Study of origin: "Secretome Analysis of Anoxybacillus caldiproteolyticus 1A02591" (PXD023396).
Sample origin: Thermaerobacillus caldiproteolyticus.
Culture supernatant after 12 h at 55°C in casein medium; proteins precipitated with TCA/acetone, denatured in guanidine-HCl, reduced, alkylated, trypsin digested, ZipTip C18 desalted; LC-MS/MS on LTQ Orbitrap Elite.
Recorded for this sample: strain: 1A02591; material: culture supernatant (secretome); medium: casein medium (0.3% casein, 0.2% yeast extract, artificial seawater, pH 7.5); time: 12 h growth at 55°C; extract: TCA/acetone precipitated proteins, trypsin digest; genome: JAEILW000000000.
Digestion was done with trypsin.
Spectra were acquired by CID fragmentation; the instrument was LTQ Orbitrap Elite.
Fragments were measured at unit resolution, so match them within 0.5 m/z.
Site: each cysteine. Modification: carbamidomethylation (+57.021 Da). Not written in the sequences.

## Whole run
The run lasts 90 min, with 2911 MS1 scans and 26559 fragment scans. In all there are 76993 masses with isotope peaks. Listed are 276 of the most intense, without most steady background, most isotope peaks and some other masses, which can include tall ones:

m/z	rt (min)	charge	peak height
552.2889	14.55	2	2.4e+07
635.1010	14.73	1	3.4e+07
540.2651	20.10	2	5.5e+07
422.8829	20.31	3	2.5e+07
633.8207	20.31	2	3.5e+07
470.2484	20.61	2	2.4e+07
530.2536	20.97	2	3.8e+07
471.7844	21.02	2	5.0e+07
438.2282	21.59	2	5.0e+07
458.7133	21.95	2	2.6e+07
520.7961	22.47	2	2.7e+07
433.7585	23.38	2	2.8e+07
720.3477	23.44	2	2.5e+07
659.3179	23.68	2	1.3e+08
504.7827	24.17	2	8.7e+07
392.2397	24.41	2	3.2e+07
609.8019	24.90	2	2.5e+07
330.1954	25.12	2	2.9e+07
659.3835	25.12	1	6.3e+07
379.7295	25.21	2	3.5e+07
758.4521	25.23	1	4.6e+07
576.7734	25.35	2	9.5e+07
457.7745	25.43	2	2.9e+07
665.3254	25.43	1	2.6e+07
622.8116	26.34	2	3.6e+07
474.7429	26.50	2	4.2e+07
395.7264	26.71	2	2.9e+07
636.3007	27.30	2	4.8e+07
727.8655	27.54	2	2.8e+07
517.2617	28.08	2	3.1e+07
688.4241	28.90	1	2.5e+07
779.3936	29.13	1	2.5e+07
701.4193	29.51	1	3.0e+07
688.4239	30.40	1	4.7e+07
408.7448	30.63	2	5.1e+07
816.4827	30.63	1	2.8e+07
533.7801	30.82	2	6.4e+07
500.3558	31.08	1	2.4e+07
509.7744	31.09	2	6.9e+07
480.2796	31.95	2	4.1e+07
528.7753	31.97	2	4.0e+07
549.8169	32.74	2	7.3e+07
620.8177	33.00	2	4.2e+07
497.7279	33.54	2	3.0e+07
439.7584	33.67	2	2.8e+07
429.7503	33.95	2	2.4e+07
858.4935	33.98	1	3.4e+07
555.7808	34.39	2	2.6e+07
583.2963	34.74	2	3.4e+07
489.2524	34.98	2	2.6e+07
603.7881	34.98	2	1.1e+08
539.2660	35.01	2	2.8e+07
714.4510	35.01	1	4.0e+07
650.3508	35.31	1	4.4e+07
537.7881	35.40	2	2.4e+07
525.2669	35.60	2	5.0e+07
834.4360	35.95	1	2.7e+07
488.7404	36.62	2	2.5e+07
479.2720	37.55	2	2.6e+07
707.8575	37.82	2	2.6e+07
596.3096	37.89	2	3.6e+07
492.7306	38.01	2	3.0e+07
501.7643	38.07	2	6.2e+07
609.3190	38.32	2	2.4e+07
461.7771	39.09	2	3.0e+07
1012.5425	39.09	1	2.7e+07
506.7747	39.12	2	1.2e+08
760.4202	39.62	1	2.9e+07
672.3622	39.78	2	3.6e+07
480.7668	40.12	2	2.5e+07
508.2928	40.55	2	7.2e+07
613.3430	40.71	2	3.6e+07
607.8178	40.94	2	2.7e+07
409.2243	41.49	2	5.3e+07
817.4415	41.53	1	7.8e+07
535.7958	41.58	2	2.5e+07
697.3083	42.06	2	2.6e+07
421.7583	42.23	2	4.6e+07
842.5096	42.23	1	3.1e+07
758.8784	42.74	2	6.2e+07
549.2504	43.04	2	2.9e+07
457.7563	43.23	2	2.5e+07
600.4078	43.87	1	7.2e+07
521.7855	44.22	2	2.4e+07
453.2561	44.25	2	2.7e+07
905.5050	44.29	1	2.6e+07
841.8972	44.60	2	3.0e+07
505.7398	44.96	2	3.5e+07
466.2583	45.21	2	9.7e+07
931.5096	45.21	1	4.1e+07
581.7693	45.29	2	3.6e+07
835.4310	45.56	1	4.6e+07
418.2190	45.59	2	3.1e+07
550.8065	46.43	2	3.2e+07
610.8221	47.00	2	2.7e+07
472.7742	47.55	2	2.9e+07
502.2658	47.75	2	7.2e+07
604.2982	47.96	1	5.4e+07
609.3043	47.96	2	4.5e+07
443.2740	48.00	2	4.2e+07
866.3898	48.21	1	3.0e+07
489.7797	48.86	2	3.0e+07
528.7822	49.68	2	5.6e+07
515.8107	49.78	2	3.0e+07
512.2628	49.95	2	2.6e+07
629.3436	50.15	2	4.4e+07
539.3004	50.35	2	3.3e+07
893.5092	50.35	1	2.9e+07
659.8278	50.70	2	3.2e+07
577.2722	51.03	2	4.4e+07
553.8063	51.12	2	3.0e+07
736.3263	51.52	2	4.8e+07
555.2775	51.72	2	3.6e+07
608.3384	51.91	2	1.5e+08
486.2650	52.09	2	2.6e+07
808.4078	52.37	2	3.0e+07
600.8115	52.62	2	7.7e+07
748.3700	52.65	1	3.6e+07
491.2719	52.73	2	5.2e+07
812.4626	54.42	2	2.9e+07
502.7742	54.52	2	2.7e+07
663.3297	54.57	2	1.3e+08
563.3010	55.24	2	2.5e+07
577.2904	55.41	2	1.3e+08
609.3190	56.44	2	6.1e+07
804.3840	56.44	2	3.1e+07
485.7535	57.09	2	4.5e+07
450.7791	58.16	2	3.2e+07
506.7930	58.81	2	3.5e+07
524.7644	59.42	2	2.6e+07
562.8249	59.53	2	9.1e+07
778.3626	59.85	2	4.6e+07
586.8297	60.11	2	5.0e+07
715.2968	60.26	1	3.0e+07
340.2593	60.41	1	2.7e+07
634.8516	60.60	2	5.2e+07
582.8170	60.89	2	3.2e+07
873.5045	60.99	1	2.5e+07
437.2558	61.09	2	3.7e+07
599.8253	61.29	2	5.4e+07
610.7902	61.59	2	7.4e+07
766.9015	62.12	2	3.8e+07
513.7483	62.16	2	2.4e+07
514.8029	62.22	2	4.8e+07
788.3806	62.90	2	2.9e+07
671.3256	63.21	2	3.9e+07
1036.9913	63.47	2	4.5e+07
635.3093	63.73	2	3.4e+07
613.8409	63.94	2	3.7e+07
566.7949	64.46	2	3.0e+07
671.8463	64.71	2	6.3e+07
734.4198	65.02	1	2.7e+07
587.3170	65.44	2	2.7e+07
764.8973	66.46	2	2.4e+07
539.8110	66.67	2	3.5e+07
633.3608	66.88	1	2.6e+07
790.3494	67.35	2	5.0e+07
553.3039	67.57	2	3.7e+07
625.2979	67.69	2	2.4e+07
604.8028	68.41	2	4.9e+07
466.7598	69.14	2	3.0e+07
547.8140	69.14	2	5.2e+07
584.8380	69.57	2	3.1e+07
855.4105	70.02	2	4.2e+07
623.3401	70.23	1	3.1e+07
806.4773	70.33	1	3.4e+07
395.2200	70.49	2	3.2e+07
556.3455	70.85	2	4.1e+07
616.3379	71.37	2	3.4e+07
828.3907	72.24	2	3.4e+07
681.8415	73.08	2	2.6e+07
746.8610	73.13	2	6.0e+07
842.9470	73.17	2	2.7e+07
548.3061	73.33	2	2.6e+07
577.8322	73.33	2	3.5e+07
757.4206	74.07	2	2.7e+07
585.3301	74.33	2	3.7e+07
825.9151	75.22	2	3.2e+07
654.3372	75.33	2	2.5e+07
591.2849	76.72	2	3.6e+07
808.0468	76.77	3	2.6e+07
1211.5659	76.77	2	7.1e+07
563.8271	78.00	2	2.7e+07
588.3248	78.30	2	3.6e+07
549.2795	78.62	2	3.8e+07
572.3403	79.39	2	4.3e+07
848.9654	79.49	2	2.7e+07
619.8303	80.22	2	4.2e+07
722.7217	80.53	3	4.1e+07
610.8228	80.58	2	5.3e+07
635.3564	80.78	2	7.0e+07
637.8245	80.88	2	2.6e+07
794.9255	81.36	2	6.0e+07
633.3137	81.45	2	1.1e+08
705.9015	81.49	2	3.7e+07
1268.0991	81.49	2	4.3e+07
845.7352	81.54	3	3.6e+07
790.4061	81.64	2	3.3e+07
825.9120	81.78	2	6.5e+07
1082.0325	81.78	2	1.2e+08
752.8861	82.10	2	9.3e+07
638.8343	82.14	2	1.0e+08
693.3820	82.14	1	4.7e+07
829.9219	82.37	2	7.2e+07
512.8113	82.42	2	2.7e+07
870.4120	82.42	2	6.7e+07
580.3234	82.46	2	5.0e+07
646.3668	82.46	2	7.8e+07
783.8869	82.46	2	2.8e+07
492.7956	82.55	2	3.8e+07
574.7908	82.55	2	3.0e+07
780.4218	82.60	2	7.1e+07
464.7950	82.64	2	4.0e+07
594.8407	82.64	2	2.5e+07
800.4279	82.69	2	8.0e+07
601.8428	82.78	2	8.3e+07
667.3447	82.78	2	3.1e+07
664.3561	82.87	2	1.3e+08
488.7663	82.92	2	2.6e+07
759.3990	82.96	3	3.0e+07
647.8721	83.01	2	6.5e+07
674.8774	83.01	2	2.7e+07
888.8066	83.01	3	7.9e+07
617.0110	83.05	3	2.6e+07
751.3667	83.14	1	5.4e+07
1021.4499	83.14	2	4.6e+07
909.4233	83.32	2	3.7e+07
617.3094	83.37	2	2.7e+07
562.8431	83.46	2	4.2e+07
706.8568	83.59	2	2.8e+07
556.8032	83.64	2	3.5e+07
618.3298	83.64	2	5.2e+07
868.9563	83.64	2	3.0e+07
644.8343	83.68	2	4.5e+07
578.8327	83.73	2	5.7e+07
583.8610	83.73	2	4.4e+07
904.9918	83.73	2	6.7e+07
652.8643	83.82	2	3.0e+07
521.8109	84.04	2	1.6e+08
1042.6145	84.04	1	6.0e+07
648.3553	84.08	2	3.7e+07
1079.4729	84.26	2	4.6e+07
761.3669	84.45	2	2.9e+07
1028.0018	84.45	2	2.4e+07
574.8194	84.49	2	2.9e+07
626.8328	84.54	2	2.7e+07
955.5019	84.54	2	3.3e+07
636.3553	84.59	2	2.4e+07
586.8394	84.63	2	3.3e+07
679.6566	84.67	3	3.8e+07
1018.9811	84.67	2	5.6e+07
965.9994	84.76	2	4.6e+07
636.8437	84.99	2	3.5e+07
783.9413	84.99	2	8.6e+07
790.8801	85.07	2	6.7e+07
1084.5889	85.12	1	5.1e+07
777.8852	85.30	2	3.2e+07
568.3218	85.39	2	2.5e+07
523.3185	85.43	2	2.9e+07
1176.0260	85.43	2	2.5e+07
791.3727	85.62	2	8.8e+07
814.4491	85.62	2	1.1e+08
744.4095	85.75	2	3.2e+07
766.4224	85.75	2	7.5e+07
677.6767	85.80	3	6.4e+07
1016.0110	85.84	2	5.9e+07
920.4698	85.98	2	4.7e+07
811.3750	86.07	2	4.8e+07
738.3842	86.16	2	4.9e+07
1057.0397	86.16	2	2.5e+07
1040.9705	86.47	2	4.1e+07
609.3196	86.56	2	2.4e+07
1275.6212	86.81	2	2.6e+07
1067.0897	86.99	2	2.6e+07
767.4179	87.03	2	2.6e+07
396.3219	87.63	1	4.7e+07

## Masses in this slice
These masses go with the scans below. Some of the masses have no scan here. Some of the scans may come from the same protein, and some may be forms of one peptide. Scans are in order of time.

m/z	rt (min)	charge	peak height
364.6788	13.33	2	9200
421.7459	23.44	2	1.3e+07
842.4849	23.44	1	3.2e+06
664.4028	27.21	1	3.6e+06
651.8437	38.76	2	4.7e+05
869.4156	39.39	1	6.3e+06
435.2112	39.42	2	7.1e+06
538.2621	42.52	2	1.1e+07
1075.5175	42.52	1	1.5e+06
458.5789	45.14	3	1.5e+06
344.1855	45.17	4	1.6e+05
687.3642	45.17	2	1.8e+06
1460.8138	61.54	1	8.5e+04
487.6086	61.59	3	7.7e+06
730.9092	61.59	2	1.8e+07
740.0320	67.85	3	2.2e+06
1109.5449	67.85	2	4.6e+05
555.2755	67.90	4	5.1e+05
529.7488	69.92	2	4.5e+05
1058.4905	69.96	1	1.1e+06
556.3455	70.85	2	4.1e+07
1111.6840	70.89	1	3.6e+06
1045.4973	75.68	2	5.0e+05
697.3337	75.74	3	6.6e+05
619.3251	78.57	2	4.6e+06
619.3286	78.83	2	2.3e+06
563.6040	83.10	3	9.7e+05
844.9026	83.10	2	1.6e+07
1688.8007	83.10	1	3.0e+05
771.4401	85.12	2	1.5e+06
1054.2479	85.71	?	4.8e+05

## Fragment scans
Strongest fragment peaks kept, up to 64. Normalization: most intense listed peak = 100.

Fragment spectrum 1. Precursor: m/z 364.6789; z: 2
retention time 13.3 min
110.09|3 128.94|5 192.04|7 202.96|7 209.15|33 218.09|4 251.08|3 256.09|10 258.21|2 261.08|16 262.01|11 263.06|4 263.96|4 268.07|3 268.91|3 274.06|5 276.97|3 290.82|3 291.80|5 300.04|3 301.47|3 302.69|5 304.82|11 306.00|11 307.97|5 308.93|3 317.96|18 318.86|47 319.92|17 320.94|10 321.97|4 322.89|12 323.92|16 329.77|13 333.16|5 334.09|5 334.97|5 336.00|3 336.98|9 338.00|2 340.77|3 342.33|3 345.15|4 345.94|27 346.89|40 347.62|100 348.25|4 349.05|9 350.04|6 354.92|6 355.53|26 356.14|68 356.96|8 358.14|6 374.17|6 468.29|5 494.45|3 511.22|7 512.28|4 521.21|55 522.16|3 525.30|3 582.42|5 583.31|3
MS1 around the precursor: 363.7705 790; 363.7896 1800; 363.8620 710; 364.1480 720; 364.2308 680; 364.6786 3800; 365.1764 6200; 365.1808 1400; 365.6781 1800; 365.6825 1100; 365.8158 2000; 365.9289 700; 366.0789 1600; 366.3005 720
Candidate: CGHLGGK 95%
From: Isocitrate lyase (HNR31_001611, A0A7W0BYS1, Thermaerobacillus caldiproteolyticus)
Annotated peaks: prec-H2O²⁺ at 355.53, y3 at 261.08, y5²⁺ at 256.09, b3-H2O at 336.98, y5 at 511.22, b3 at 354.92, y4 at 374.17, b4 at 468.29, b2 at 218.09, b5 at 525.30, immonium H at 110.09

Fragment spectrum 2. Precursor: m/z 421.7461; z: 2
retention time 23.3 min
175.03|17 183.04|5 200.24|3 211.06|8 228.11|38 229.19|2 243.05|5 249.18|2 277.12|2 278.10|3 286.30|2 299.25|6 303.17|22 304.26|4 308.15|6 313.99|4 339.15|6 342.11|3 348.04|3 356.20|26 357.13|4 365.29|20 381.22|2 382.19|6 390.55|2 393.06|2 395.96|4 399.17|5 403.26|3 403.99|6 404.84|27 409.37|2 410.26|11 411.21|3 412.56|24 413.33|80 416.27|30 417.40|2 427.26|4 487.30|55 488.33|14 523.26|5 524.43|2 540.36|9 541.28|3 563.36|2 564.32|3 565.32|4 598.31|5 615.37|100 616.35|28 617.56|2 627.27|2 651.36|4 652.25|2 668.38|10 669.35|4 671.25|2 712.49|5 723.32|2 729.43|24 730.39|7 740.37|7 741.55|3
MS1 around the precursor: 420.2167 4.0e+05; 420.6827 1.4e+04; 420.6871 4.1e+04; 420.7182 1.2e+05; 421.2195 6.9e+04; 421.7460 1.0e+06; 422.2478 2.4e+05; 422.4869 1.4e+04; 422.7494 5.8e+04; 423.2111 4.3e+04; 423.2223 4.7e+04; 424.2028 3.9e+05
Candidate: INQALQR 99%
From: Isocitrate lyase (HNR31_001611, A0A7W0BYS1, Thermaerobacillus caldiproteolyticus)
Annotated peaks: y5 at 615.37, y4 at 487.30, b2 at 228.11, y3 at 416.27, y5+i at 616.35, b3 at 356.20, prec-H2O²⁺ at 412.56, y6 at 729.43, y2 at 303.17, y6²⁺ at 365.29, y1 at 175.03, y4+i at 488.33, b4-NH3 at 410.26, b6 at 668.38, b5 at 540.36, b2-NH3 at 211.06, y6+i at 730.39, b3-NH3 at 339.15, b5-NH3 at 523.26, y5-NH3 at 598.31, b6+i at 669.35, b6-NH3 at 651.36, b4 at 427.26, b3+i at 357.13, a2 at 200.24, b4-NH3+i at 411.21, b5+i at 541.28, y3+i at 417.40, b5-NH3+i at 524.43, b6-NH3+i at 652.25

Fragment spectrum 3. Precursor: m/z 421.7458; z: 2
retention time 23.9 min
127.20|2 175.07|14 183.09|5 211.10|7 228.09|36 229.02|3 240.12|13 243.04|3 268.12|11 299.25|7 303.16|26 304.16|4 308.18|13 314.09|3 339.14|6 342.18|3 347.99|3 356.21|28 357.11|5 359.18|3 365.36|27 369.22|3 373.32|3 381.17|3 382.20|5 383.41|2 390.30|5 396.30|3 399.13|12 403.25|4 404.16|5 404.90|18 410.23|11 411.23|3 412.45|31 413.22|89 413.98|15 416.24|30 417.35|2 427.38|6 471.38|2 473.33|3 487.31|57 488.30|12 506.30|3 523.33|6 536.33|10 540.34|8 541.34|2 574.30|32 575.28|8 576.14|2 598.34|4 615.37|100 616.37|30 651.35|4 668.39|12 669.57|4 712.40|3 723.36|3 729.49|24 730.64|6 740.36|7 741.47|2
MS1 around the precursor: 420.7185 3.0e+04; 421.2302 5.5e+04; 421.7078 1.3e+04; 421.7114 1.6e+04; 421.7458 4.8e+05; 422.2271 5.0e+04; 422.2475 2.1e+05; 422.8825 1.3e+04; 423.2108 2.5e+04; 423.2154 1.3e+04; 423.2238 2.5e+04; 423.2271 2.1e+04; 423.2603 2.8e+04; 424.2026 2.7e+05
Same precursor as scan 2. Shared peaks include scan 2's b6, y1, y2, y3, y4, y5, y6 and y6²⁺.
Candidate: INQALQR 99%
From: Isocitrate lyase (HNR31_001611, A0A7W0BYS1, Thermaerobacillus caldiproteolyticus)
Annotated peaks: y5 at 615.37, prec-H2O²⁺ at 413.22, y4 at 487.31, b2 at 228.09, y5+i at 616.37, y3 at 416.24, b3 at 356.21, y6²⁺ at 365.36, y2 at 303.16, y6 at 729.49, y1 at 175.07, y5²⁺ at 308.18, y4+i at 488.30, b6 at 668.39, b4-NH3 at 410.23, b5 at 540.34, b2-NH3 at 211.10, b5-NH3 at 523.33, y6+i at 730.64, b4 at 427.38, b3-NH3 at 339.14, b3+i at 357.11, b6-NH3 at 651.35, y5-NH3 at 598.34, b6+i at 669.57, y6-NH3 at 712.40, b4-NH3+i at 411.23, y3+i at 417.35, b5+i at 541.34

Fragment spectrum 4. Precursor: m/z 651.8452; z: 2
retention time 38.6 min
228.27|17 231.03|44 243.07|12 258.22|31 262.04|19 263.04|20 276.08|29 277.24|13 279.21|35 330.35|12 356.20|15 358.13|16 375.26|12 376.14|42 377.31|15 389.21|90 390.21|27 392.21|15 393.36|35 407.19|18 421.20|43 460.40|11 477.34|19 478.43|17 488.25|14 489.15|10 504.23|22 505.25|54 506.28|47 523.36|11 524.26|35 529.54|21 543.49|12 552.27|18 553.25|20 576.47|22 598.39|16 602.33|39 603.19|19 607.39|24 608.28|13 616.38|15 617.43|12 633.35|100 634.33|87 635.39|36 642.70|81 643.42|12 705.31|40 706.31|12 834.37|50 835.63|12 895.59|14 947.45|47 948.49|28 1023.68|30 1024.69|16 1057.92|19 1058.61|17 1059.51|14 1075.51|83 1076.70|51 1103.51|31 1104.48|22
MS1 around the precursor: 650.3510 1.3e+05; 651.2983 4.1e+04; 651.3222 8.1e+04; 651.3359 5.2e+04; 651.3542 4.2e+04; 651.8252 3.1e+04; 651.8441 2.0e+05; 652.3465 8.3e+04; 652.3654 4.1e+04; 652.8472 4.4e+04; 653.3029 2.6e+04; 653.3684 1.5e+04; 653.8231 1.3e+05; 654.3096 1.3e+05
Candidate: VKQLEESWQR 99%
From: Isocitrate lyase (HNR31_001611, A0A7W0BYS1, Thermaerobacillus caldiproteolyticus)
Annotated peaks: y8 at 1075.51, prec-H2O²⁺ at 642.70, y8+i at 1076.70, y6 at 834.37, y7 at 947.45, y5 at 705.31, y9²⁺ at 602.33, y7+i at 948.49, y4 at 576.47, b2 at 228.27, b5 at 598.39, b3 at 356.20, y5+i at 706.31

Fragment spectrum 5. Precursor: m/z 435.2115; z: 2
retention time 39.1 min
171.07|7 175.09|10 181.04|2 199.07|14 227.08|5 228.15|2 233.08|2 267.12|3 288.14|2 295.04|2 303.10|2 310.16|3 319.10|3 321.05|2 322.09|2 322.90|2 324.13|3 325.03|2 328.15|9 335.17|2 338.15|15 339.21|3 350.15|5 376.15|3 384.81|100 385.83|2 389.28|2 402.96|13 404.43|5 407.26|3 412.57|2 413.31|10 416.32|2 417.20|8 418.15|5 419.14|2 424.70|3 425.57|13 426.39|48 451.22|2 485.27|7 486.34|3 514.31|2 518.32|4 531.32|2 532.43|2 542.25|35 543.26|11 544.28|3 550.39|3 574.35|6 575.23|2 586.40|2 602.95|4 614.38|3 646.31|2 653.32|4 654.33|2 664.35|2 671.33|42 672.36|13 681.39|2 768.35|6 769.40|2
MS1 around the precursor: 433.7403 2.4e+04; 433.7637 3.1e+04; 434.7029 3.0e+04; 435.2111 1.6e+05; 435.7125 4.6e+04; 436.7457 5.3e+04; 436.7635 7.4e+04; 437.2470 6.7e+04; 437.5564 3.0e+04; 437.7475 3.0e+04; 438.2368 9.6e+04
Candidate: TPEGFYR 99%
From: Isocitrate lyase (HNR31_001611, A0A7W0BYS1, Thermaerobacillus caldiproteolyticus)
Annotated peaks: y6²⁺ at 384.81, prec-H2O²⁺ at 426.39, y5 at 671.33, y4 at 542.25, y2 at 338.15, b2 at 199.07, y5+i at 672.36, y4+i at 543.26, y1 at 175.09, b3 at 328.15, a2 at 171.07, y3 at 485.27, y6 at 768.35, y5-H2O at 653.32, b3-H2O at 310.16, y3+i at 486.34, b2-H2O at 181.04, y6+i at 769.40

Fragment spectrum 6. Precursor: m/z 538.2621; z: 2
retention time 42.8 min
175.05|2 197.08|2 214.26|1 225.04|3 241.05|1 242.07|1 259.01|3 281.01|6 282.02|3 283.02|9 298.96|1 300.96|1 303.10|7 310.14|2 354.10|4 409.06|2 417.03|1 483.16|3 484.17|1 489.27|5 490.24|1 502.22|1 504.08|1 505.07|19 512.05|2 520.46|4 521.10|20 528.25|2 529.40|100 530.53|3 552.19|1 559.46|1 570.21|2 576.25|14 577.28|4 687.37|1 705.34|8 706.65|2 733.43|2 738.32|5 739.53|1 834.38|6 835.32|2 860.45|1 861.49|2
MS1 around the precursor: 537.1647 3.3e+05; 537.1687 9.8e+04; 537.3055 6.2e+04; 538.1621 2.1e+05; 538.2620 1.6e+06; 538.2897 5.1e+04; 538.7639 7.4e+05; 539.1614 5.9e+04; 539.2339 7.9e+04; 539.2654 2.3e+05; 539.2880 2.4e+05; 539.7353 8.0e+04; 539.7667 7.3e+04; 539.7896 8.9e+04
Against scan 4, this peptide measures about 227.17 Da lighter. The peaks in common include that scan's y4, y5 and y6.
Candidate: QLEESWQR 99%
From: Isocitrate lyase (HNR31_001611, A0A7W0BYS1, Thermaerobacillus caldiproteolyticus)
Annotated peaks: prec-H2O²⁺ at 529.40, y4 at 576.25, y5 at 705.34, y2 at 303.10, y6 at 834.38, y3 at 489.27, b3-NH3 at 354.10, y4+i at 577.28, b4-NH3 at 483.16, b2-NH3 at 225.04, y6+i at 835.32, b5-NH3 at 570.21, y3+i at 490.24, b4-NH3+i at 484.17

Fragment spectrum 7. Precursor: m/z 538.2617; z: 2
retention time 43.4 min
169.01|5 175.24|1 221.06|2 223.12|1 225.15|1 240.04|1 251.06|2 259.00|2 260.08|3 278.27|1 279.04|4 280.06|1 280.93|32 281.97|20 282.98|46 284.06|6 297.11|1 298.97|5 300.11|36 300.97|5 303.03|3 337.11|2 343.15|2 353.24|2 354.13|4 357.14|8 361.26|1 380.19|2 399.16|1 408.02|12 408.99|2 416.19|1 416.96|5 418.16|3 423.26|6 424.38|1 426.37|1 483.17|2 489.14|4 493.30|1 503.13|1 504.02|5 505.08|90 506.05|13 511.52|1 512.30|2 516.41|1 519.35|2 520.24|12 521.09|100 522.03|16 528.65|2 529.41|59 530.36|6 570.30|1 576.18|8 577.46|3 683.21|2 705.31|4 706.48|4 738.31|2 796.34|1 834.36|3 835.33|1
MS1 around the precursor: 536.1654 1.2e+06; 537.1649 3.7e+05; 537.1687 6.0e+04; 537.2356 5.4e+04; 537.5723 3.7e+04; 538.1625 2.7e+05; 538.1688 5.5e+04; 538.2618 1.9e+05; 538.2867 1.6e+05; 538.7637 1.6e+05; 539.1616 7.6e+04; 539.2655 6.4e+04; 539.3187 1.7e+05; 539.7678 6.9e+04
Same precursor as scan 6. Shared peaks include that scan's y2, y3, y4, y5 and y6.
Candidate: QLEESWQR 90%
From: Isocitrate lyase (HNR31_001611, A0A7W0BYS1, Thermaerobacillus caldiproteolyticus)
Annotated peaks: prec-H2O²⁺ at 529.41, y4 at 576.18, y5 at 705.31, y3 at 489.14, b3-NH3 at 354.13, y2 at 303.03, y6 at 834.36, y6+i at 835.33

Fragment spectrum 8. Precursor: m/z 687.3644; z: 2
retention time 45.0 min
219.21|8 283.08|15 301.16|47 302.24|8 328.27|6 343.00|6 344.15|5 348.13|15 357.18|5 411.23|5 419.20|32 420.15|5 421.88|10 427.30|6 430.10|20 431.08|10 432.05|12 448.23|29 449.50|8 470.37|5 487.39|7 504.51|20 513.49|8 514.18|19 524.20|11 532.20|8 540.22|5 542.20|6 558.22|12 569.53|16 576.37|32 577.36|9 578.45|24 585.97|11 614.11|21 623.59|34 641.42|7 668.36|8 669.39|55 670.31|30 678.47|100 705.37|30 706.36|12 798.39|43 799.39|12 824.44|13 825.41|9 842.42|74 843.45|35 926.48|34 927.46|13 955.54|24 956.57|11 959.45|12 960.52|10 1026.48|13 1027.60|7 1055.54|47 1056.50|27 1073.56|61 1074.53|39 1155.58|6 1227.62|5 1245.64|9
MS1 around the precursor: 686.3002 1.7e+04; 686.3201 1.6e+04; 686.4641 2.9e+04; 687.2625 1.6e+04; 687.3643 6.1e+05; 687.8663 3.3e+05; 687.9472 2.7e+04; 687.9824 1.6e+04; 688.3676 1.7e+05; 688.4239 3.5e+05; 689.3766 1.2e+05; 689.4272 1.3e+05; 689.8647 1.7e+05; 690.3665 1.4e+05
Candidate: FAEAIHEKFPGK 99%
From: Isocitrate lyase (HNR31_001611, A0A7W0BYS1, Thermaerobacillus caldiproteolyticus)
Annotated peaks: prec-H2O²⁺ at 678.47, y7 at 842.42, b9 at 1073.56, b6 at 669.39, b9-H2O at 1055.54, y3 at 301.16, b7 at 798.39, b9+i at 1074.53, y7+i at 843.45, b8 at 926.48, y5 at 576.37, b4 at 419.20, y6 at 705.37, b6+i at 670.31, y4 at 448.23, y8 at 955.54, y10²⁺ at 578.45, b5-H2O at 514.18, b3 at 348.13, b8+i at 927.46, y7-H2O at 824.44, y9 at 1026.48, b7+i at 799.39, y6+i at 706.36, b10²⁺ at 585.97, y8+i at 956.57, y7²⁺ at 421.88, y5+i at 577.36, b2 at 219.21, b5 at 532.20, a6 at 641.42, y9+i at 1027.60, y10 at 1155.58, b11 at 1227.62, b4+i at 420.15

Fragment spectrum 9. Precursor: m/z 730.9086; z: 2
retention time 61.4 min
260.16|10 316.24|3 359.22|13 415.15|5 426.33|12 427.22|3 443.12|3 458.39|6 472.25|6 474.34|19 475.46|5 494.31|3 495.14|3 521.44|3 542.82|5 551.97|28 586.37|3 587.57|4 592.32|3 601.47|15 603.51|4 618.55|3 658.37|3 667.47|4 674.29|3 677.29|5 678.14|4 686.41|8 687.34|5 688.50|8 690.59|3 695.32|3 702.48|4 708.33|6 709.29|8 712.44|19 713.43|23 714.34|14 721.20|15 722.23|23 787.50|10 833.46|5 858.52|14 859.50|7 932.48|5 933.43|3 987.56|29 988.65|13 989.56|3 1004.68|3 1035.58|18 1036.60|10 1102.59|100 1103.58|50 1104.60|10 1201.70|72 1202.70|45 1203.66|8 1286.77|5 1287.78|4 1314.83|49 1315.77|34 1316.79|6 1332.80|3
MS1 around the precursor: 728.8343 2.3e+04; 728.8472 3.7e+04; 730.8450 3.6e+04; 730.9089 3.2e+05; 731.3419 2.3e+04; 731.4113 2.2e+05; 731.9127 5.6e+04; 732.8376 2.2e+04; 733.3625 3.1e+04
Candidate: GIVRPYTAEDVIK 99%
From: Isocitrate lyase (HNR31_001611, A0A7W0BYS1, Thermaerobacillus caldiproteolyticus)
Annotated peaks: b10 at 1102.59, b11 at 1201.70, b10+i at 1103.58, b12 at 1314.83, b11+i at 1202.70, b12+i at 1315.77, b9 at 987.56, b10²⁺ at 551.97, prec-H2O²⁺ at 722.23, y4 at 474.34, y9 at 1035.58, b11²⁺ at 601.47, b8 at 858.52, b9+i at 988.65, y3 at 359.22, b4 at 426.33, y9+i at 1036.60, b7 at 787.50, y2 at 260.16, b6 at 686.41, b8+i at 859.50, a12 at 1286.77, y4+i at 475.46, y5 at 603.51, y12²⁺ at 702.48, b4+i at 427.22, y5-NH3 at 586.37

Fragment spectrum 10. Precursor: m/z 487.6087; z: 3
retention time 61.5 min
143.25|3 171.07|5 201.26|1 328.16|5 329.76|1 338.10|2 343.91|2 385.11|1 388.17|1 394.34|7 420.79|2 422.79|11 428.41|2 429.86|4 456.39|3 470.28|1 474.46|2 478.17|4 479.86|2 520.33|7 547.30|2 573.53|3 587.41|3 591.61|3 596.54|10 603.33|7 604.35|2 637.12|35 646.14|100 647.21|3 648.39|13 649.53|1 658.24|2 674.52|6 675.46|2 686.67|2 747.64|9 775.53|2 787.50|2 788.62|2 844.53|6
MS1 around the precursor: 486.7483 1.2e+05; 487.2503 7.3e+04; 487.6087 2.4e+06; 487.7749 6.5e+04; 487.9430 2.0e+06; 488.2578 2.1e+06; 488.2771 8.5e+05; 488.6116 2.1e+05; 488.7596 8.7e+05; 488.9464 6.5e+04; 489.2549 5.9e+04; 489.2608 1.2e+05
Candidate: GIVRPYTAEDVIK 99%
From: Isocitrate lyase (HNR31_001611, A0A7W0BYS1, Thermaerobacillus caldiproteolyticus)
Annotated peaks: y11²⁺ at 646.14, y11-H2O²⁺ at 637.12, y10²⁺ at 596.54, b7²⁺ at 394.34, y5 at 603.33, y6 at 674.52, b2 at 171.07, b8²⁺ at 429.86, a2 at 143.25, y10-H2O²⁺ at 587.41, y4-H2O at 456.39, y7 at 775.53, b7 at 787.50, y5+i at 604.35, y6+i at 675.46

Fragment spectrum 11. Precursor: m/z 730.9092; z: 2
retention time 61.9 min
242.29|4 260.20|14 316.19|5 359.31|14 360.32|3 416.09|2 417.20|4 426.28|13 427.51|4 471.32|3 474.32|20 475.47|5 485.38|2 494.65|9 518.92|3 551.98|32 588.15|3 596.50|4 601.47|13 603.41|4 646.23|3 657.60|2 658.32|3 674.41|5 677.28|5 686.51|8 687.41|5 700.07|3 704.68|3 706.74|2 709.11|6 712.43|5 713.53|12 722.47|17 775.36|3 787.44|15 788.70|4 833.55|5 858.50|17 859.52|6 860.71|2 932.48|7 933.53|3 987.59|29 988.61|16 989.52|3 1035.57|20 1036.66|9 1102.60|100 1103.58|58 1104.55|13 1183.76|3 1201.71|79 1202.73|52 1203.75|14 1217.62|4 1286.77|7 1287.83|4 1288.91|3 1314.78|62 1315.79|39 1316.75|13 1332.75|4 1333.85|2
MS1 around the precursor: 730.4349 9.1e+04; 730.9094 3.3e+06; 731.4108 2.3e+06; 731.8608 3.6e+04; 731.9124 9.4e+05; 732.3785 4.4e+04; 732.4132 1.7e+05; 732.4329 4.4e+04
Same neutral mass as scan 10, in a different charge state and at about the same time. Recurring here: that scan's b7, y5, y6, y7 and y10²⁺.
Candidate: GIVRPYTAEDVIK 99%
From: Isocitrate lyase (HNR31_001611, A0A7W0BYS1, Thermaerobacillus caldiproteolyticus)
Annotated peaks: b10 at 1102.60, b11 at 1201.71, b12 at 1314.78, b10+i at 1103.58, b11+i at 1202.73, b12+i at 1315.79, b10²⁺ at 551.98, b9 at 987.59, y9 at 1035.57, y4 at 474.32, b8 at 858.50, b9+i at 988.61, b7 at 787.44, y3 at 359.31, y2 at 260.20, b4 at 426.28, b11²⁺ at 601.47, y9+i at 1036.66, b9²⁺ at 494.65, b6 at 686.51, a12 at 1286.77, b8+i at 859.52, y6 at 674.41, y4+i at 475.47, b6+i at 687.41, y5 at 603.41, y10²⁺ at 596.50, y7 at 775.36, y3+i at 360.32, b11-H2O at 1183.76

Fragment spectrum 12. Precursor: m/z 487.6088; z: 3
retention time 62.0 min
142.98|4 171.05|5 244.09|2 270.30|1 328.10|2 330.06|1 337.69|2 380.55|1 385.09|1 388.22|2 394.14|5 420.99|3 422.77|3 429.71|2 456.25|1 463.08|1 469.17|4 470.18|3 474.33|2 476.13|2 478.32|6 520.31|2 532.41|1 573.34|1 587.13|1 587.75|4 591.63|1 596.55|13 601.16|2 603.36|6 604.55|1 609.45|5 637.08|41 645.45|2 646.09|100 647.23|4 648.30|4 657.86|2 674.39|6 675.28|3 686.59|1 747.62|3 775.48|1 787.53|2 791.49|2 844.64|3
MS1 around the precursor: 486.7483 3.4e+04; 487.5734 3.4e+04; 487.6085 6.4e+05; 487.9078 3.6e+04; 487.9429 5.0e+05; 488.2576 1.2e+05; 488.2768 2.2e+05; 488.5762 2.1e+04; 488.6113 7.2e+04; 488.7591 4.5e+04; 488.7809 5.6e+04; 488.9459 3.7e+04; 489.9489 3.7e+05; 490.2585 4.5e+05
Same precursor as scan 10. Shared peaks include scan 10's b2, b7, b8²⁺, y5, y6, y10²⁺ and y11²⁺.
Candidate: GIVRPYTAEDVIK 99%
From: Isocitrate lyase (HNR31_001611, A0A7W0BYS1, Thermaerobacillus caldiproteolyticus)
Annotated peaks: y11²⁺ at 646.09, y11-H2O²⁺ at 637.08, y10²⁺ at 596.55, y5 at 603.36, y6 at 674.39, b2 at 171.05, y6+i at 675.28, b7 at 787.53, y6²⁺ at 337.69, b8²⁺ at 429.71, y5+i at 604.55

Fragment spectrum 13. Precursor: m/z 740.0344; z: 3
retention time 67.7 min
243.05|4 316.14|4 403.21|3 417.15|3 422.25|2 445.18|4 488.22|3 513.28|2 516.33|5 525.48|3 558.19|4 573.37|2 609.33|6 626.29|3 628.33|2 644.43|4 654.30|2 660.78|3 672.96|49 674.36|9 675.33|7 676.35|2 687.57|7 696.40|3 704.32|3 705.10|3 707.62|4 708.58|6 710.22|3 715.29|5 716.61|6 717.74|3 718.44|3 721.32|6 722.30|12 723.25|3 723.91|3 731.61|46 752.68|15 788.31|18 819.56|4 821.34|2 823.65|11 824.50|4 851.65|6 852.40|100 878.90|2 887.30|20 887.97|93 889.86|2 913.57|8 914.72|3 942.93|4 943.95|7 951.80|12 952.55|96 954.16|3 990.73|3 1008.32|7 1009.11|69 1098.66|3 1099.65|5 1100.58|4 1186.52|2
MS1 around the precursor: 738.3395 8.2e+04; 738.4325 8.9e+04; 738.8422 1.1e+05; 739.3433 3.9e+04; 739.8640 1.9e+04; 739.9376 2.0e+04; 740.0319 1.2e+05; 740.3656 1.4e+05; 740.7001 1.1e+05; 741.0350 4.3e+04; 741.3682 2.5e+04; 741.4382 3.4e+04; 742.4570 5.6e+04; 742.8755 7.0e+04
Candidate: AMIEAGAAGVHFEDQLSSEKK 99%
From: Isocitrate lyase (HNR31_001611, A0A7W0BYS1, Thermaerobacillus caldiproteolyticus)
Annotated peaks: y16²⁺ at 852.40, y19³⁺ at 672.96, y17²⁺ at 887.30, y14²⁺ at 788.31, y13²⁺ at 752.68, y18²⁺ at 951.80, y15²⁺ at 823.65, y11²⁺ or y6-NH3 at 674.36, b8 at 715.29, b5 at 516.33, b4 at 445.18, b7 at 644.43, y7 at 819.56, b3 at 316.14, y12²⁺ at 723.91, b7-H2O at 626.29, b6 at 573.37

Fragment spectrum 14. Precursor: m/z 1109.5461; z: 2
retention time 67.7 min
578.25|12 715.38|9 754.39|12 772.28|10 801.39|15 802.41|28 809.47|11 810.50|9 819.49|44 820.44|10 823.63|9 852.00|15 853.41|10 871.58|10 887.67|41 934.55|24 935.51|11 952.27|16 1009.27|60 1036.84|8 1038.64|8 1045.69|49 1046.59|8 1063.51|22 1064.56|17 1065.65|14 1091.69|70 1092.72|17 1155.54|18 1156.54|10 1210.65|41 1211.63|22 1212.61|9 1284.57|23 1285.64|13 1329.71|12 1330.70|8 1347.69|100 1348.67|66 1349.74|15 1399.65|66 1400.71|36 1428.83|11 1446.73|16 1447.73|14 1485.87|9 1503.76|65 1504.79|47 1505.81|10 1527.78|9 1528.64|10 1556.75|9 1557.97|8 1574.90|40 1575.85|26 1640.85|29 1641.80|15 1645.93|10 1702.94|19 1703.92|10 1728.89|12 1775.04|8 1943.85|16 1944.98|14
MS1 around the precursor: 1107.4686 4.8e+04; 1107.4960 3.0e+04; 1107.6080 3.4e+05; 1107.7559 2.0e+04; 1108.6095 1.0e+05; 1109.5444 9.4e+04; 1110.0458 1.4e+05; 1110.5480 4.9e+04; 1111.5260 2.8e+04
Same neutral mass as scan 13, in a different charge state and at about the same time. Recurring here: scan 13's b8, y7, y15²⁺, y16²⁺, y17²⁺ and y18²⁺.
Candidate: AMIEAGAAGVHFEDQLSSEKK 99%
From: Isocitrate lyase (HNR31_001611, A0A7W0BYS1, Thermaerobacillus caldiproteolyticus)
Annotated peaks: y11 at 1347.69, y11+i at 1348.67, b14 at 1399.65, y13 at 1503.76, y13+i at 1504.79, y7 at 819.49, y17²⁺ at 887.67, y10 at 1210.65, y14 at 1574.90, b14+i at 1400.71, b16 at 1640.85, y7-NH3 at 802.41, y14+i at 1575.85, y8 at 934.55, b13 at 1284.57, y10+i at 1211.63, y9 at 1063.51, y16 at 1702.94, b12 at 1155.54, y9+i at 1064.56, y12 at 1446.73, y18²⁺ at 952.27, b19 at 1943.85, y16²⁺ at 852.00, b16+i at 1641.80, y7-H2O at 801.39, y12+i at 1447.73, b19+i at 1944.98, b13+i at 1285.64, y5 at 578.25, b9-H2O at 754.39, y11-H2O at 1329.71, y8+i at 935.51, b10-H2O at 853.41, b10 at 871.58, b15+i at 1528.64, y15 at 1645.93, y16+i at 1703.92, b9 at 772.28, y7+i at 820.44, b12+i at 1156.54, b8 at 715.38, b15 at 1527.78, y15²⁺ at 823.63, b20²⁺ at 1036.84

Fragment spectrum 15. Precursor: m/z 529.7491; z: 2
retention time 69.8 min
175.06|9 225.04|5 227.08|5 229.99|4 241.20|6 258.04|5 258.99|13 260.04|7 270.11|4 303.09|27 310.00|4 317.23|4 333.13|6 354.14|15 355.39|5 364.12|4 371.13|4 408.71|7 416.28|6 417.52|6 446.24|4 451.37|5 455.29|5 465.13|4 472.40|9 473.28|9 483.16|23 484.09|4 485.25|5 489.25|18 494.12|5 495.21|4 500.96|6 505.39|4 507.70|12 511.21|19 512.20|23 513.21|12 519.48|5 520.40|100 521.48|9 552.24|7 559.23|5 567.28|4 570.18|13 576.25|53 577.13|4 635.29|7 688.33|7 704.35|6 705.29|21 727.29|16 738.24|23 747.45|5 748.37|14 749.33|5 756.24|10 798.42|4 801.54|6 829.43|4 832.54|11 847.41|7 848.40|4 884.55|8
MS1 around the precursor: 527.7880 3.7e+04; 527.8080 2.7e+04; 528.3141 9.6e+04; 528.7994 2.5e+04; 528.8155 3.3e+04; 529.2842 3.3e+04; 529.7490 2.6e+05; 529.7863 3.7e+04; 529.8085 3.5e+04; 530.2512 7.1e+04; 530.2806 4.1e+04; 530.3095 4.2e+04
Against scan 7, the neutral mass is about 17.03 Da lighter. The peaks in common include scan 7's y2, y3, y4 and y5.
Candidate: [Gln->pyro-Glu]-QLEESWQR 99%
From: Isocitrate lyase (HNR31_001611, A0A7W0BYS1, Thermaerobacillus caldiproteolyticus)
Annotated peaks: prec-H2O²⁺ at 520.40, y4 at 576.25, y2 at 303.09, b4 at 483.16, b6-H2O at 738.24, y5 at 705.29, y3 at 489.25, b3 at 354.14, b5 at 570.18, b6 at 756.24, y1 at 175.06, y5-NH3 at 688.33, b5-H2O at 552.24, b2 at 225.04, y4-NH3 at 559.23, b4+i at 484.09, y4+i at 577.13, b4-H2O at 465.13

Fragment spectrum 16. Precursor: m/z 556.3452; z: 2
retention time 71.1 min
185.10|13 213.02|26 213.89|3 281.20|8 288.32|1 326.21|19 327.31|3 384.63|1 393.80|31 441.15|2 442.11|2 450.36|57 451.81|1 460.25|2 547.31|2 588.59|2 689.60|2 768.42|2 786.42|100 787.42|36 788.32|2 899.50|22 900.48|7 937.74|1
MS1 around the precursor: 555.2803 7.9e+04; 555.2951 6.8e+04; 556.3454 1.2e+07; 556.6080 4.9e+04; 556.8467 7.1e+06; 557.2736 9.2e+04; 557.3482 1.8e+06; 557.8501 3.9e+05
Candidate: VLLPTQTAIR 99%
From: Isocitrate lyase (HNR31_001611, A0A7W0BYS1, Thermaerobacillus caldiproteolyticus)
Annotated peaks: y7 at 786.42, y8²⁺ at 450.36, y7+i at 787.42, y7²⁺ at 393.80, b2 at 213.02, y8 at 899.50, b3 at 326.21, a2 at 185.10, y8+i at 900.48, y4 at 460.25, y8-H2O²⁺ at 441.15, y7-H2O at 768.42

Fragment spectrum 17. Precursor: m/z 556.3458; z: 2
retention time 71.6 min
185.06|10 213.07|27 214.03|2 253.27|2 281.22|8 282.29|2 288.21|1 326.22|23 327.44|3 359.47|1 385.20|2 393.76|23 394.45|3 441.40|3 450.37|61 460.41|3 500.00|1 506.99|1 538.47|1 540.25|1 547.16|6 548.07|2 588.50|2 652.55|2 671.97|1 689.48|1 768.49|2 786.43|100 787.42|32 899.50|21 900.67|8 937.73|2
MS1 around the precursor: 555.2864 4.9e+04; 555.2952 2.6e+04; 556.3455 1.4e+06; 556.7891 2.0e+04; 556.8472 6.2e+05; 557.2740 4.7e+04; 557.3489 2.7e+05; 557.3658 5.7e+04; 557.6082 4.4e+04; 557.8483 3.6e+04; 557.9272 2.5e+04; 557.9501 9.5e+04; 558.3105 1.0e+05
Same precursor as scan 16. Recurring here: scan 16's b2, b3, y4, y7, y7²⁺, y8 and y8²⁺.
Candidate: VLLPTQTAIR 99%
From: Isocitrate lyase (HNR31_001611, A0A7W0BYS1, Thermaerobacillus caldiproteolyticus)
Annotated peaks: y7 at 786.43, y8²⁺ at 450.37, y7+i at 787.42, b2 at 213.07, y7²⁺ at 393.76, b3 at 326.22, y8 at 899.50, a2 at 185.06, y8+i at 900.67, y4 at 460.41, y8-H2O²⁺ at 441.40, y5 at 588.50

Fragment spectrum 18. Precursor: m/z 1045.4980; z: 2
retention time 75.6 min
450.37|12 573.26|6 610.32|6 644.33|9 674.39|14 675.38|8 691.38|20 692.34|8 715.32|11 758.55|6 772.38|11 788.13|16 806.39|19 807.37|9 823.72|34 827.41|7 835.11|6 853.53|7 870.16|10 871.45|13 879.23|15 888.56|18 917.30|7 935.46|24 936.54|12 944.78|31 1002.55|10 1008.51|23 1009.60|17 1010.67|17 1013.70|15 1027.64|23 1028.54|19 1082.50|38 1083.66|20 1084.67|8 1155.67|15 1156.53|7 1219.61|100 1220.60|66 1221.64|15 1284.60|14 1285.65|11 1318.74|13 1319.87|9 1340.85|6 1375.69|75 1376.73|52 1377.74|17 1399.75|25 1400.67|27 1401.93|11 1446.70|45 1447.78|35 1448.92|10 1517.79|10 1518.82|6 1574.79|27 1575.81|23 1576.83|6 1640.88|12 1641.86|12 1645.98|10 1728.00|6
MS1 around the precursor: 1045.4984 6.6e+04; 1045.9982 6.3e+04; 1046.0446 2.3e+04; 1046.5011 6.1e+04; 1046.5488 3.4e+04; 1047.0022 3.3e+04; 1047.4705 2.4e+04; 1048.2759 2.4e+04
Relative to scan 14, this peptide measures about 128.10 Da lighter. The peaks in common include scan 14's b8, b9, b10, b12, b13, b14 and b16. Moved by the same mass: scan 14's y5 to 450.37 (y4 here), y7 to 691.38 (y6 here), y8 to 806.39 (y7 here), y9 to 935.46 (y8 here), y10 to 1082.50 (y9 here).
Candidate: AMIEAGAAGVHFEDQLSSEK 99%
From: Isocitrate lyase (HNR31_001611, A0A7W0BYS1, Thermaerobacillus caldiproteolyticus)
Annotated peaks: y10 at 1219.61, y12 at 1375.69, y10+i at 1220.60, y12+i at 1376.73, y13 at 1446.70, y9 at 1082.50, y13+i at 1447.78, y16²⁺ at 823.72, y18²⁺ at 944.78, y15 at 1574.79, b14+i at 1400.67, b14 at 1399.75, y8 at 935.46, b11 at 1008.51, y15+i at 1575.81, y9+i at 1083.66, y6 at 691.38, y7 at 806.39, b11+i at 1009.60, y15²⁺ at 788.13, b12 at 1155.67, y6-NH3 at 674.39, b13 at 1284.60, y11 at 1318.74, b10 at 871.45, b16 at 1640.88, y8+i at 936.54, y4 at 450.37, b16+i at 1641.86, b9 at 772.38, b8 at 715.32, b13+i at 1285.65, y14 at 1517.79, y7+i at 807.37, b7 at 644.33, y11+i at 1319.87, y6+i at 692.34, b10-H2O at 853.53, y8-H2O at 917.30, b12+i at 1156.53, y14+i at 1518.82, b17 at 1728.00, b6 at 573.26, y10²⁺ at 610.32

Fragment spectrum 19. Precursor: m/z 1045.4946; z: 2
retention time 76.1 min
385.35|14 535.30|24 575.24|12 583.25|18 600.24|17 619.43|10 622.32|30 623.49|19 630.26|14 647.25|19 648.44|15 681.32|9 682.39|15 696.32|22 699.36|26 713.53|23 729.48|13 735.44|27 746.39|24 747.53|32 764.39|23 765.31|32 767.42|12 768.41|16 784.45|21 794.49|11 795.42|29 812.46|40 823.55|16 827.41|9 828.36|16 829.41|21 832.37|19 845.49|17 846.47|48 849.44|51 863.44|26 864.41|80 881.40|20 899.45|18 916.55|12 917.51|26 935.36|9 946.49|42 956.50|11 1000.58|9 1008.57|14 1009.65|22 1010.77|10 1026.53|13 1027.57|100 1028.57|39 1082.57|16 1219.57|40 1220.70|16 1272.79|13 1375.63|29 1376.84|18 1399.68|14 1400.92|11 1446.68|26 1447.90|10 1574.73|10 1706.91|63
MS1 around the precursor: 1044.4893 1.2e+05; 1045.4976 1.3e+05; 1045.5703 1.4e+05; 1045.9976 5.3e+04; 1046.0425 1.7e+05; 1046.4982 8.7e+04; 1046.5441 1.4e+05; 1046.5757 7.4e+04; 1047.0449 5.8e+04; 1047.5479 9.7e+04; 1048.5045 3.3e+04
Same precursor as scan 18. Recurring here: that scan's b14, y8, y9, y10, y12, y13, y15 and y16²⁺.
Candidate: AMIEAGAAGVHFEDQLSSEK 99%
From: Isocitrate lyase (HNR31_001611, A0A7W0BYS1, Thermaerobacillus caldiproteolyticus)
Annotated peaks: b17²⁺ at 864.41, y10 at 1219.57, y12 at 1375.63, y8-H2O at 917.51, y13 at 1446.68, y9 at 1082.57, y10+i at 1220.70, y16²⁺ at 823.55, b14 at 1399.68, b11 at 1008.57, y15 at 1574.73, y8 at 935.36

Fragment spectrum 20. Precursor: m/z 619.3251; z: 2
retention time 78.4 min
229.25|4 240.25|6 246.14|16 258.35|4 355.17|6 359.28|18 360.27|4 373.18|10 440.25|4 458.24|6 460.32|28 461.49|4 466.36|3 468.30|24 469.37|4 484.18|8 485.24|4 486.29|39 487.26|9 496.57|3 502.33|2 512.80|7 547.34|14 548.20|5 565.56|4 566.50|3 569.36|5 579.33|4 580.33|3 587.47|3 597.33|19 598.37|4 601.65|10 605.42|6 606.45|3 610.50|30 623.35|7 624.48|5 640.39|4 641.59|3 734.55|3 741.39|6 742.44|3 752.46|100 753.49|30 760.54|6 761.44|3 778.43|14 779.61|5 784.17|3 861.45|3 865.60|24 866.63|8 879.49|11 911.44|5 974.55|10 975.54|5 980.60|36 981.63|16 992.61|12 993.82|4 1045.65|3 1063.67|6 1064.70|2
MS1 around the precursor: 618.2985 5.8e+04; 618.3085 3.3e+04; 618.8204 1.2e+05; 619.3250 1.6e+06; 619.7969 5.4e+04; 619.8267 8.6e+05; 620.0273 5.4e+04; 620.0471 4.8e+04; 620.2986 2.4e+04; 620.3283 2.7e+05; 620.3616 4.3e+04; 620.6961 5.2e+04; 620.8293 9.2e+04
Candidate: GSIDIEYTLAR 99%
From: Isocitrate lyase (HNR31_001611, A0A7W0BYS1, Thermaerobacillus caldiproteolyticus)
Annotated peaks: y6 at 752.46, b5 at 486.29, y8 at 980.60, prec-H2O²⁺ at 610.50, y6+i at 753.49, y4 at 460.32, y7 at 865.60, b5-H2O at 468.30, b6-H2O at 597.33, y3 at 359.28, y2 at 246.14, y8+i at 981.63, y9²⁺ at 547.34, b7 at 778.43, b9 at 992.61, b8 at 879.49, b9-H2O at 974.55, b4 at 373.18, b5+i at 487.26, y7+i at 866.63, y5 at 623.35, b10 at 1063.67, b4-H2O at 355.17, b3-H2O at 240.25, y5-H2O at 605.42, b9-H2O+i at 975.54, b7+i at 779.61, y4+i at 461.49, y3+i at 360.27, b6-H2O+i at 598.37, y2-NH3 at 229.25, b5-H2O+i at 469.37, b3 at 258.35, b10-H2O at 1045.65, b8-H2O at 861.45, b10+i at 1064.70

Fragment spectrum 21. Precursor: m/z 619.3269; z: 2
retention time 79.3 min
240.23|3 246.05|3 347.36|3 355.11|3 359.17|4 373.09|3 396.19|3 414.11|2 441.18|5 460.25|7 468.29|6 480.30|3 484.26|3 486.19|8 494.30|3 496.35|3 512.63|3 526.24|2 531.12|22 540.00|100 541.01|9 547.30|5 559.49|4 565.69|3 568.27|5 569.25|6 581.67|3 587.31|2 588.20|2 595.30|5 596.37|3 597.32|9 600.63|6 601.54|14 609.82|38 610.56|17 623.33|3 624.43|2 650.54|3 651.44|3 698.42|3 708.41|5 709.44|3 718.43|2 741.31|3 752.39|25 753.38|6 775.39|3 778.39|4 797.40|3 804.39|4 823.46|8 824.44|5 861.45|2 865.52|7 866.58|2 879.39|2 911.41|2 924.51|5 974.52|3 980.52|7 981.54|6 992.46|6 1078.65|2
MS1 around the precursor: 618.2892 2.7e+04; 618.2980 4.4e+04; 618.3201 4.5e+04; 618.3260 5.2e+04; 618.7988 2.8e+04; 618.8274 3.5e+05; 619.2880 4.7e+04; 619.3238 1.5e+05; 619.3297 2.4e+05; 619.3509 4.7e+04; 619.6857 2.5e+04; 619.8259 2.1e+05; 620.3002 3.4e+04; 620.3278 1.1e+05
The same precursor as scan 20. The peaks in common include that scan's b9, y2, y3, y4, y5, y6, y7 and y8.
Candidate: GSIDIEYTLAR 99%
From: Isocitrate lyase (HNR31_001611, A0A7W0BYS1, Thermaerobacillus caldiproteolyticus)
Annotated peaks: y6 at 752.39, prec-H2O²⁺ at 610.56, b6-H2O at 597.32, b5 at 486.19, y4 at 460.25, y8 at 980.52, y7 at 865.52, y6+i at 753.38, b5-H2O at 468.29, b9 at 992.46, b7 at 778.39, y3 at 359.17, y2 at 246.05, b4 at 373.09, b4-H2O at 355.11, y5 at 623.33, b9-H2O at 974.52, a6 at 587.31, b8-H2O at 861.45, y7+i at 866.58, b8 at 879.39

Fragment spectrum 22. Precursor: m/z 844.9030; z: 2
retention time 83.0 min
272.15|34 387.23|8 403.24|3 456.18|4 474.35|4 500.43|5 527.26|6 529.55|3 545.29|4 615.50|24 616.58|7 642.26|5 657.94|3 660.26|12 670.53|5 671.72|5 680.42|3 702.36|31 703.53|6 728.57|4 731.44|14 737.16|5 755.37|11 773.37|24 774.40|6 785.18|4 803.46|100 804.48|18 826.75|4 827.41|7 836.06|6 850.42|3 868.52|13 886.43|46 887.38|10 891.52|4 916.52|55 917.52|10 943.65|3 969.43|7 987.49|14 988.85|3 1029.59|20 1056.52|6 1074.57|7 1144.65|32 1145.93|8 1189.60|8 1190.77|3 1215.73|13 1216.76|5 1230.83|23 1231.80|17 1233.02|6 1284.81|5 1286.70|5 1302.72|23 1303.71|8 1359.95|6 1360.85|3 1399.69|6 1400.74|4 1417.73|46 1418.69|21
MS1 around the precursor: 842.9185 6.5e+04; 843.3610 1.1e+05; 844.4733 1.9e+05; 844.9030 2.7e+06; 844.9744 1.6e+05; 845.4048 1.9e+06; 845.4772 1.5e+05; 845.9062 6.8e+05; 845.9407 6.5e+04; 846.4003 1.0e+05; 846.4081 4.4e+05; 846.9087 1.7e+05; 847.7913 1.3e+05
Candidate: TDADAADLITSDIDPR 99%
From: Isocitrate lyase (HNR31_001611, A0A7W0BYS1, Thermaerobacillus caldiproteolyticus)
Annotated peaks: y7 at 803.46, y8 at 916.52, b14 at 1417.73, b9 at 886.43, y2 at 272.15, y10 at 1144.65, y6 at 702.36, y5 at 615.50, b8 at 773.37, b13 at 1302.72, b14+i at 1418.69, y9 at 1029.59, y7+i at 804.48, b10 at 987.49, y11 at 1215.73, b9-H2O at 868.52, b7 at 660.26, b8-H2O at 755.37, b9+i at 887.38, y8+i at 917.52, b13+i at 1303.71, y3 at 387.23, b12 at 1189.60, y5+i at 616.58, b11 at 1074.57, b10-H2O at 969.43, b11-H2O at 1056.52, b8+i at 774.40, b6-H2O at 527.26, prec-H2O²⁺ at 836.06, b14-H2O at 1399.69, y6+i at 703.53, b7-H2O at 642.26, y11+i at 1216.76, y4 at 500.43, y12 at 1286.70, b6 at 545.29, b5-H2O at 456.18, b14-H2O+i at 1400.74, b5 at 474.35, b4 at 403.24, b12+i at 1190.77

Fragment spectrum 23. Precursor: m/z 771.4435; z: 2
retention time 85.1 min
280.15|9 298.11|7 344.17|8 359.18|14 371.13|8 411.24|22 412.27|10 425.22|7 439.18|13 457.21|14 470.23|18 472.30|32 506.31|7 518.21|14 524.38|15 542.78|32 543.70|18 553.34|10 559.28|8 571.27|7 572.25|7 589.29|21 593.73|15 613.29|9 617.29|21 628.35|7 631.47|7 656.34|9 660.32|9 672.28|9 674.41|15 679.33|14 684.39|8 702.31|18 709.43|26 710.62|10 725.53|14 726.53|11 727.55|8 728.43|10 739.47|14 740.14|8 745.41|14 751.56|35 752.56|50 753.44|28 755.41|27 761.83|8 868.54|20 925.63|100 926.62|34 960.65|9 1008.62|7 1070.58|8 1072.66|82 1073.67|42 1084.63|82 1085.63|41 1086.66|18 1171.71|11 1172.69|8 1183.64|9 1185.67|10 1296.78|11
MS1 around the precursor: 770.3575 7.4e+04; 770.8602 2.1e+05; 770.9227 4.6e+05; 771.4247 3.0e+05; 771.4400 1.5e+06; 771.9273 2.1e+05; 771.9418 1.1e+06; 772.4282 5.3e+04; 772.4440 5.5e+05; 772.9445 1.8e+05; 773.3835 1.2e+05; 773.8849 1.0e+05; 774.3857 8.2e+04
Candidate: LAADVM[Oxidation]GVPTVLIAR 99%
From: Isocitrate lyase (HNR31_001611, A0A7W0BYS1, Thermaerobacillus caldiproteolyticus)
Annotated peaks: y9 at 925.63, y10 at 1072.66, y10+i at 1073.67, y9+i at 926.62, y4 at 472.30, b8-H2O at 755.41, a6 at 589.29, b6 at 617.29, y8 at 868.54, b5 at 470.23, b7 at 674.41, a8 at 745.41, y13²⁺ at 679.33, y3 at 359.18, b13 at 1296.78, y11 at 1171.71, y5-H2O at 553.34, b7-H2O at 656.34, b12 at 1183.64, b11 at 1070.58, y11+i at 1172.69, b4 at 371.13, y5 at 571.27

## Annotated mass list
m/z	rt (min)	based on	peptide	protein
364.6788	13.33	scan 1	CGHLGGK	Isocitrate lyase (A0A7W0BYS1)
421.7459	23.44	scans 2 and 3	INQALQR	Isocitrate lyase (A0A7W0BYS1)
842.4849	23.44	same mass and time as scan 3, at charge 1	INQALQR	Isocitrate lyase (A0A7W0BYS1)
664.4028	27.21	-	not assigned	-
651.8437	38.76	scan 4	VKQLEESWQR	Isocitrate lyase (A0A7W0BYS1)
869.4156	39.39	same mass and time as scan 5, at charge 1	TPEGFYR	Isocitrate lyase (A0A7W0BYS1)
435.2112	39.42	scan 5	TPEGFYR	Isocitrate lyase (A0A7W0BYS1)
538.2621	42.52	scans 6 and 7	QLEESWQR	Isocitrate lyase (A0A7W0BYS1)
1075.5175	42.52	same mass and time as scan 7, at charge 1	QLEESWQR	Isocitrate lyase (A0A7W0BYS1)
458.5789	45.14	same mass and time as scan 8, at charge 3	FAEAIHEKFPGK	Isocitrate lyase (A0A7W0BYS1)
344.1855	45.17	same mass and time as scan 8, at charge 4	FAEAIHEKFPGK	Isocitrate lyase (A0A7W0BYS1)
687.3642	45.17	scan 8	FAEAIHEKFPGK	Isocitrate lyase (A0A7W0BYS1)
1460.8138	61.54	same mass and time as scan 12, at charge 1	GIVRPYTAEDVIK	Isocitrate lyase (A0A7W0BYS1)
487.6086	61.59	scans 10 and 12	GIVRPYTAEDVIK	Isocitrate lyase (A0A7W0BYS1)
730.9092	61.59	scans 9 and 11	GIVRPYTAEDVIK	Isocitrate lyase (A0A7W0BYS1)
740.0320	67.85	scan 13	AMIEAGAAGVHFEDQLSSEKK	Isocitrate lyase (A0A7W0BYS1)
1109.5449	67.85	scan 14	AMIEAGAAGVHFEDQLSSEKK	Isocitrate lyase (A0A7W0BYS1)
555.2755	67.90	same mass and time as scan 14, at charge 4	AMIEAGAAGVHFEDQLSSEKK	Isocitrate lyase (A0A7W0BYS1)
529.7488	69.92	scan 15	[Gln->pyro-Glu]-QLEESWQR	Isocitrate lyase (A0A7W0BYS1)
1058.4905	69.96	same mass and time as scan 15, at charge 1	[Gln->pyro-Glu]-QLEESWQR	Isocitrate lyase (A0A7W0BYS1)
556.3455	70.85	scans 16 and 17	VLLPTQTAIR	Isocitrate lyase (A0A7W0BYS1)
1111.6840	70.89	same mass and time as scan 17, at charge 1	VLLPTQTAIR	Isocitrate lyase (A0A7W0BYS1)
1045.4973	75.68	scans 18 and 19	AMIEAGAAGVHFEDQLSSEK	Isocitrate lyase (A0A7W0BYS1)
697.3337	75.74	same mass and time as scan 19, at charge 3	AMIEAGAAGVHFEDQLSSEK	Isocitrate lyase (A0A7W0BYS1)
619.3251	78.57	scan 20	GSIDIEYTLAR	Isocitrate lyase (A0A7W0BYS1)
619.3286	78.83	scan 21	GSIDIEYTLAR	Isocitrate lyase (A0A7W0BYS1)
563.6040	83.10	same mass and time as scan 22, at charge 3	TDADAADLITSDIDPR	Isocitrate lyase (A0A7W0BYS1)
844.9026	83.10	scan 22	TDADAADLITSDIDPR	Isocitrate lyase (A0A7W0BYS1)
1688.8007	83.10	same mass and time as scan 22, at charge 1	TDADAADLITSDIDPR	Isocitrate lyase (A0A7W0BYS1)
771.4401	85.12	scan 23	LAADVM[Oxidation]GVPTVLIAR	Isocitrate lyase (A0A7W0BYS1)
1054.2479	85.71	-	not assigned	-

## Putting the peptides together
- Scans 1, 2, 3, 4, 5, 6, 7, 8, 9, 10, 11, 12, 13, 14, 15, 16, 17, 18, 19, 20, 21, 22 and 23: 13 peptides of Isocitrate lyase (HNR31_001611, A0A7W0BYS1, Thermaerobacillus caldiproteolyticus). These scans cover residues 7-16, 22-34, 37-47, 121-127, 166-203, 210-240, 250-256 and 293-304 of its 427 residues.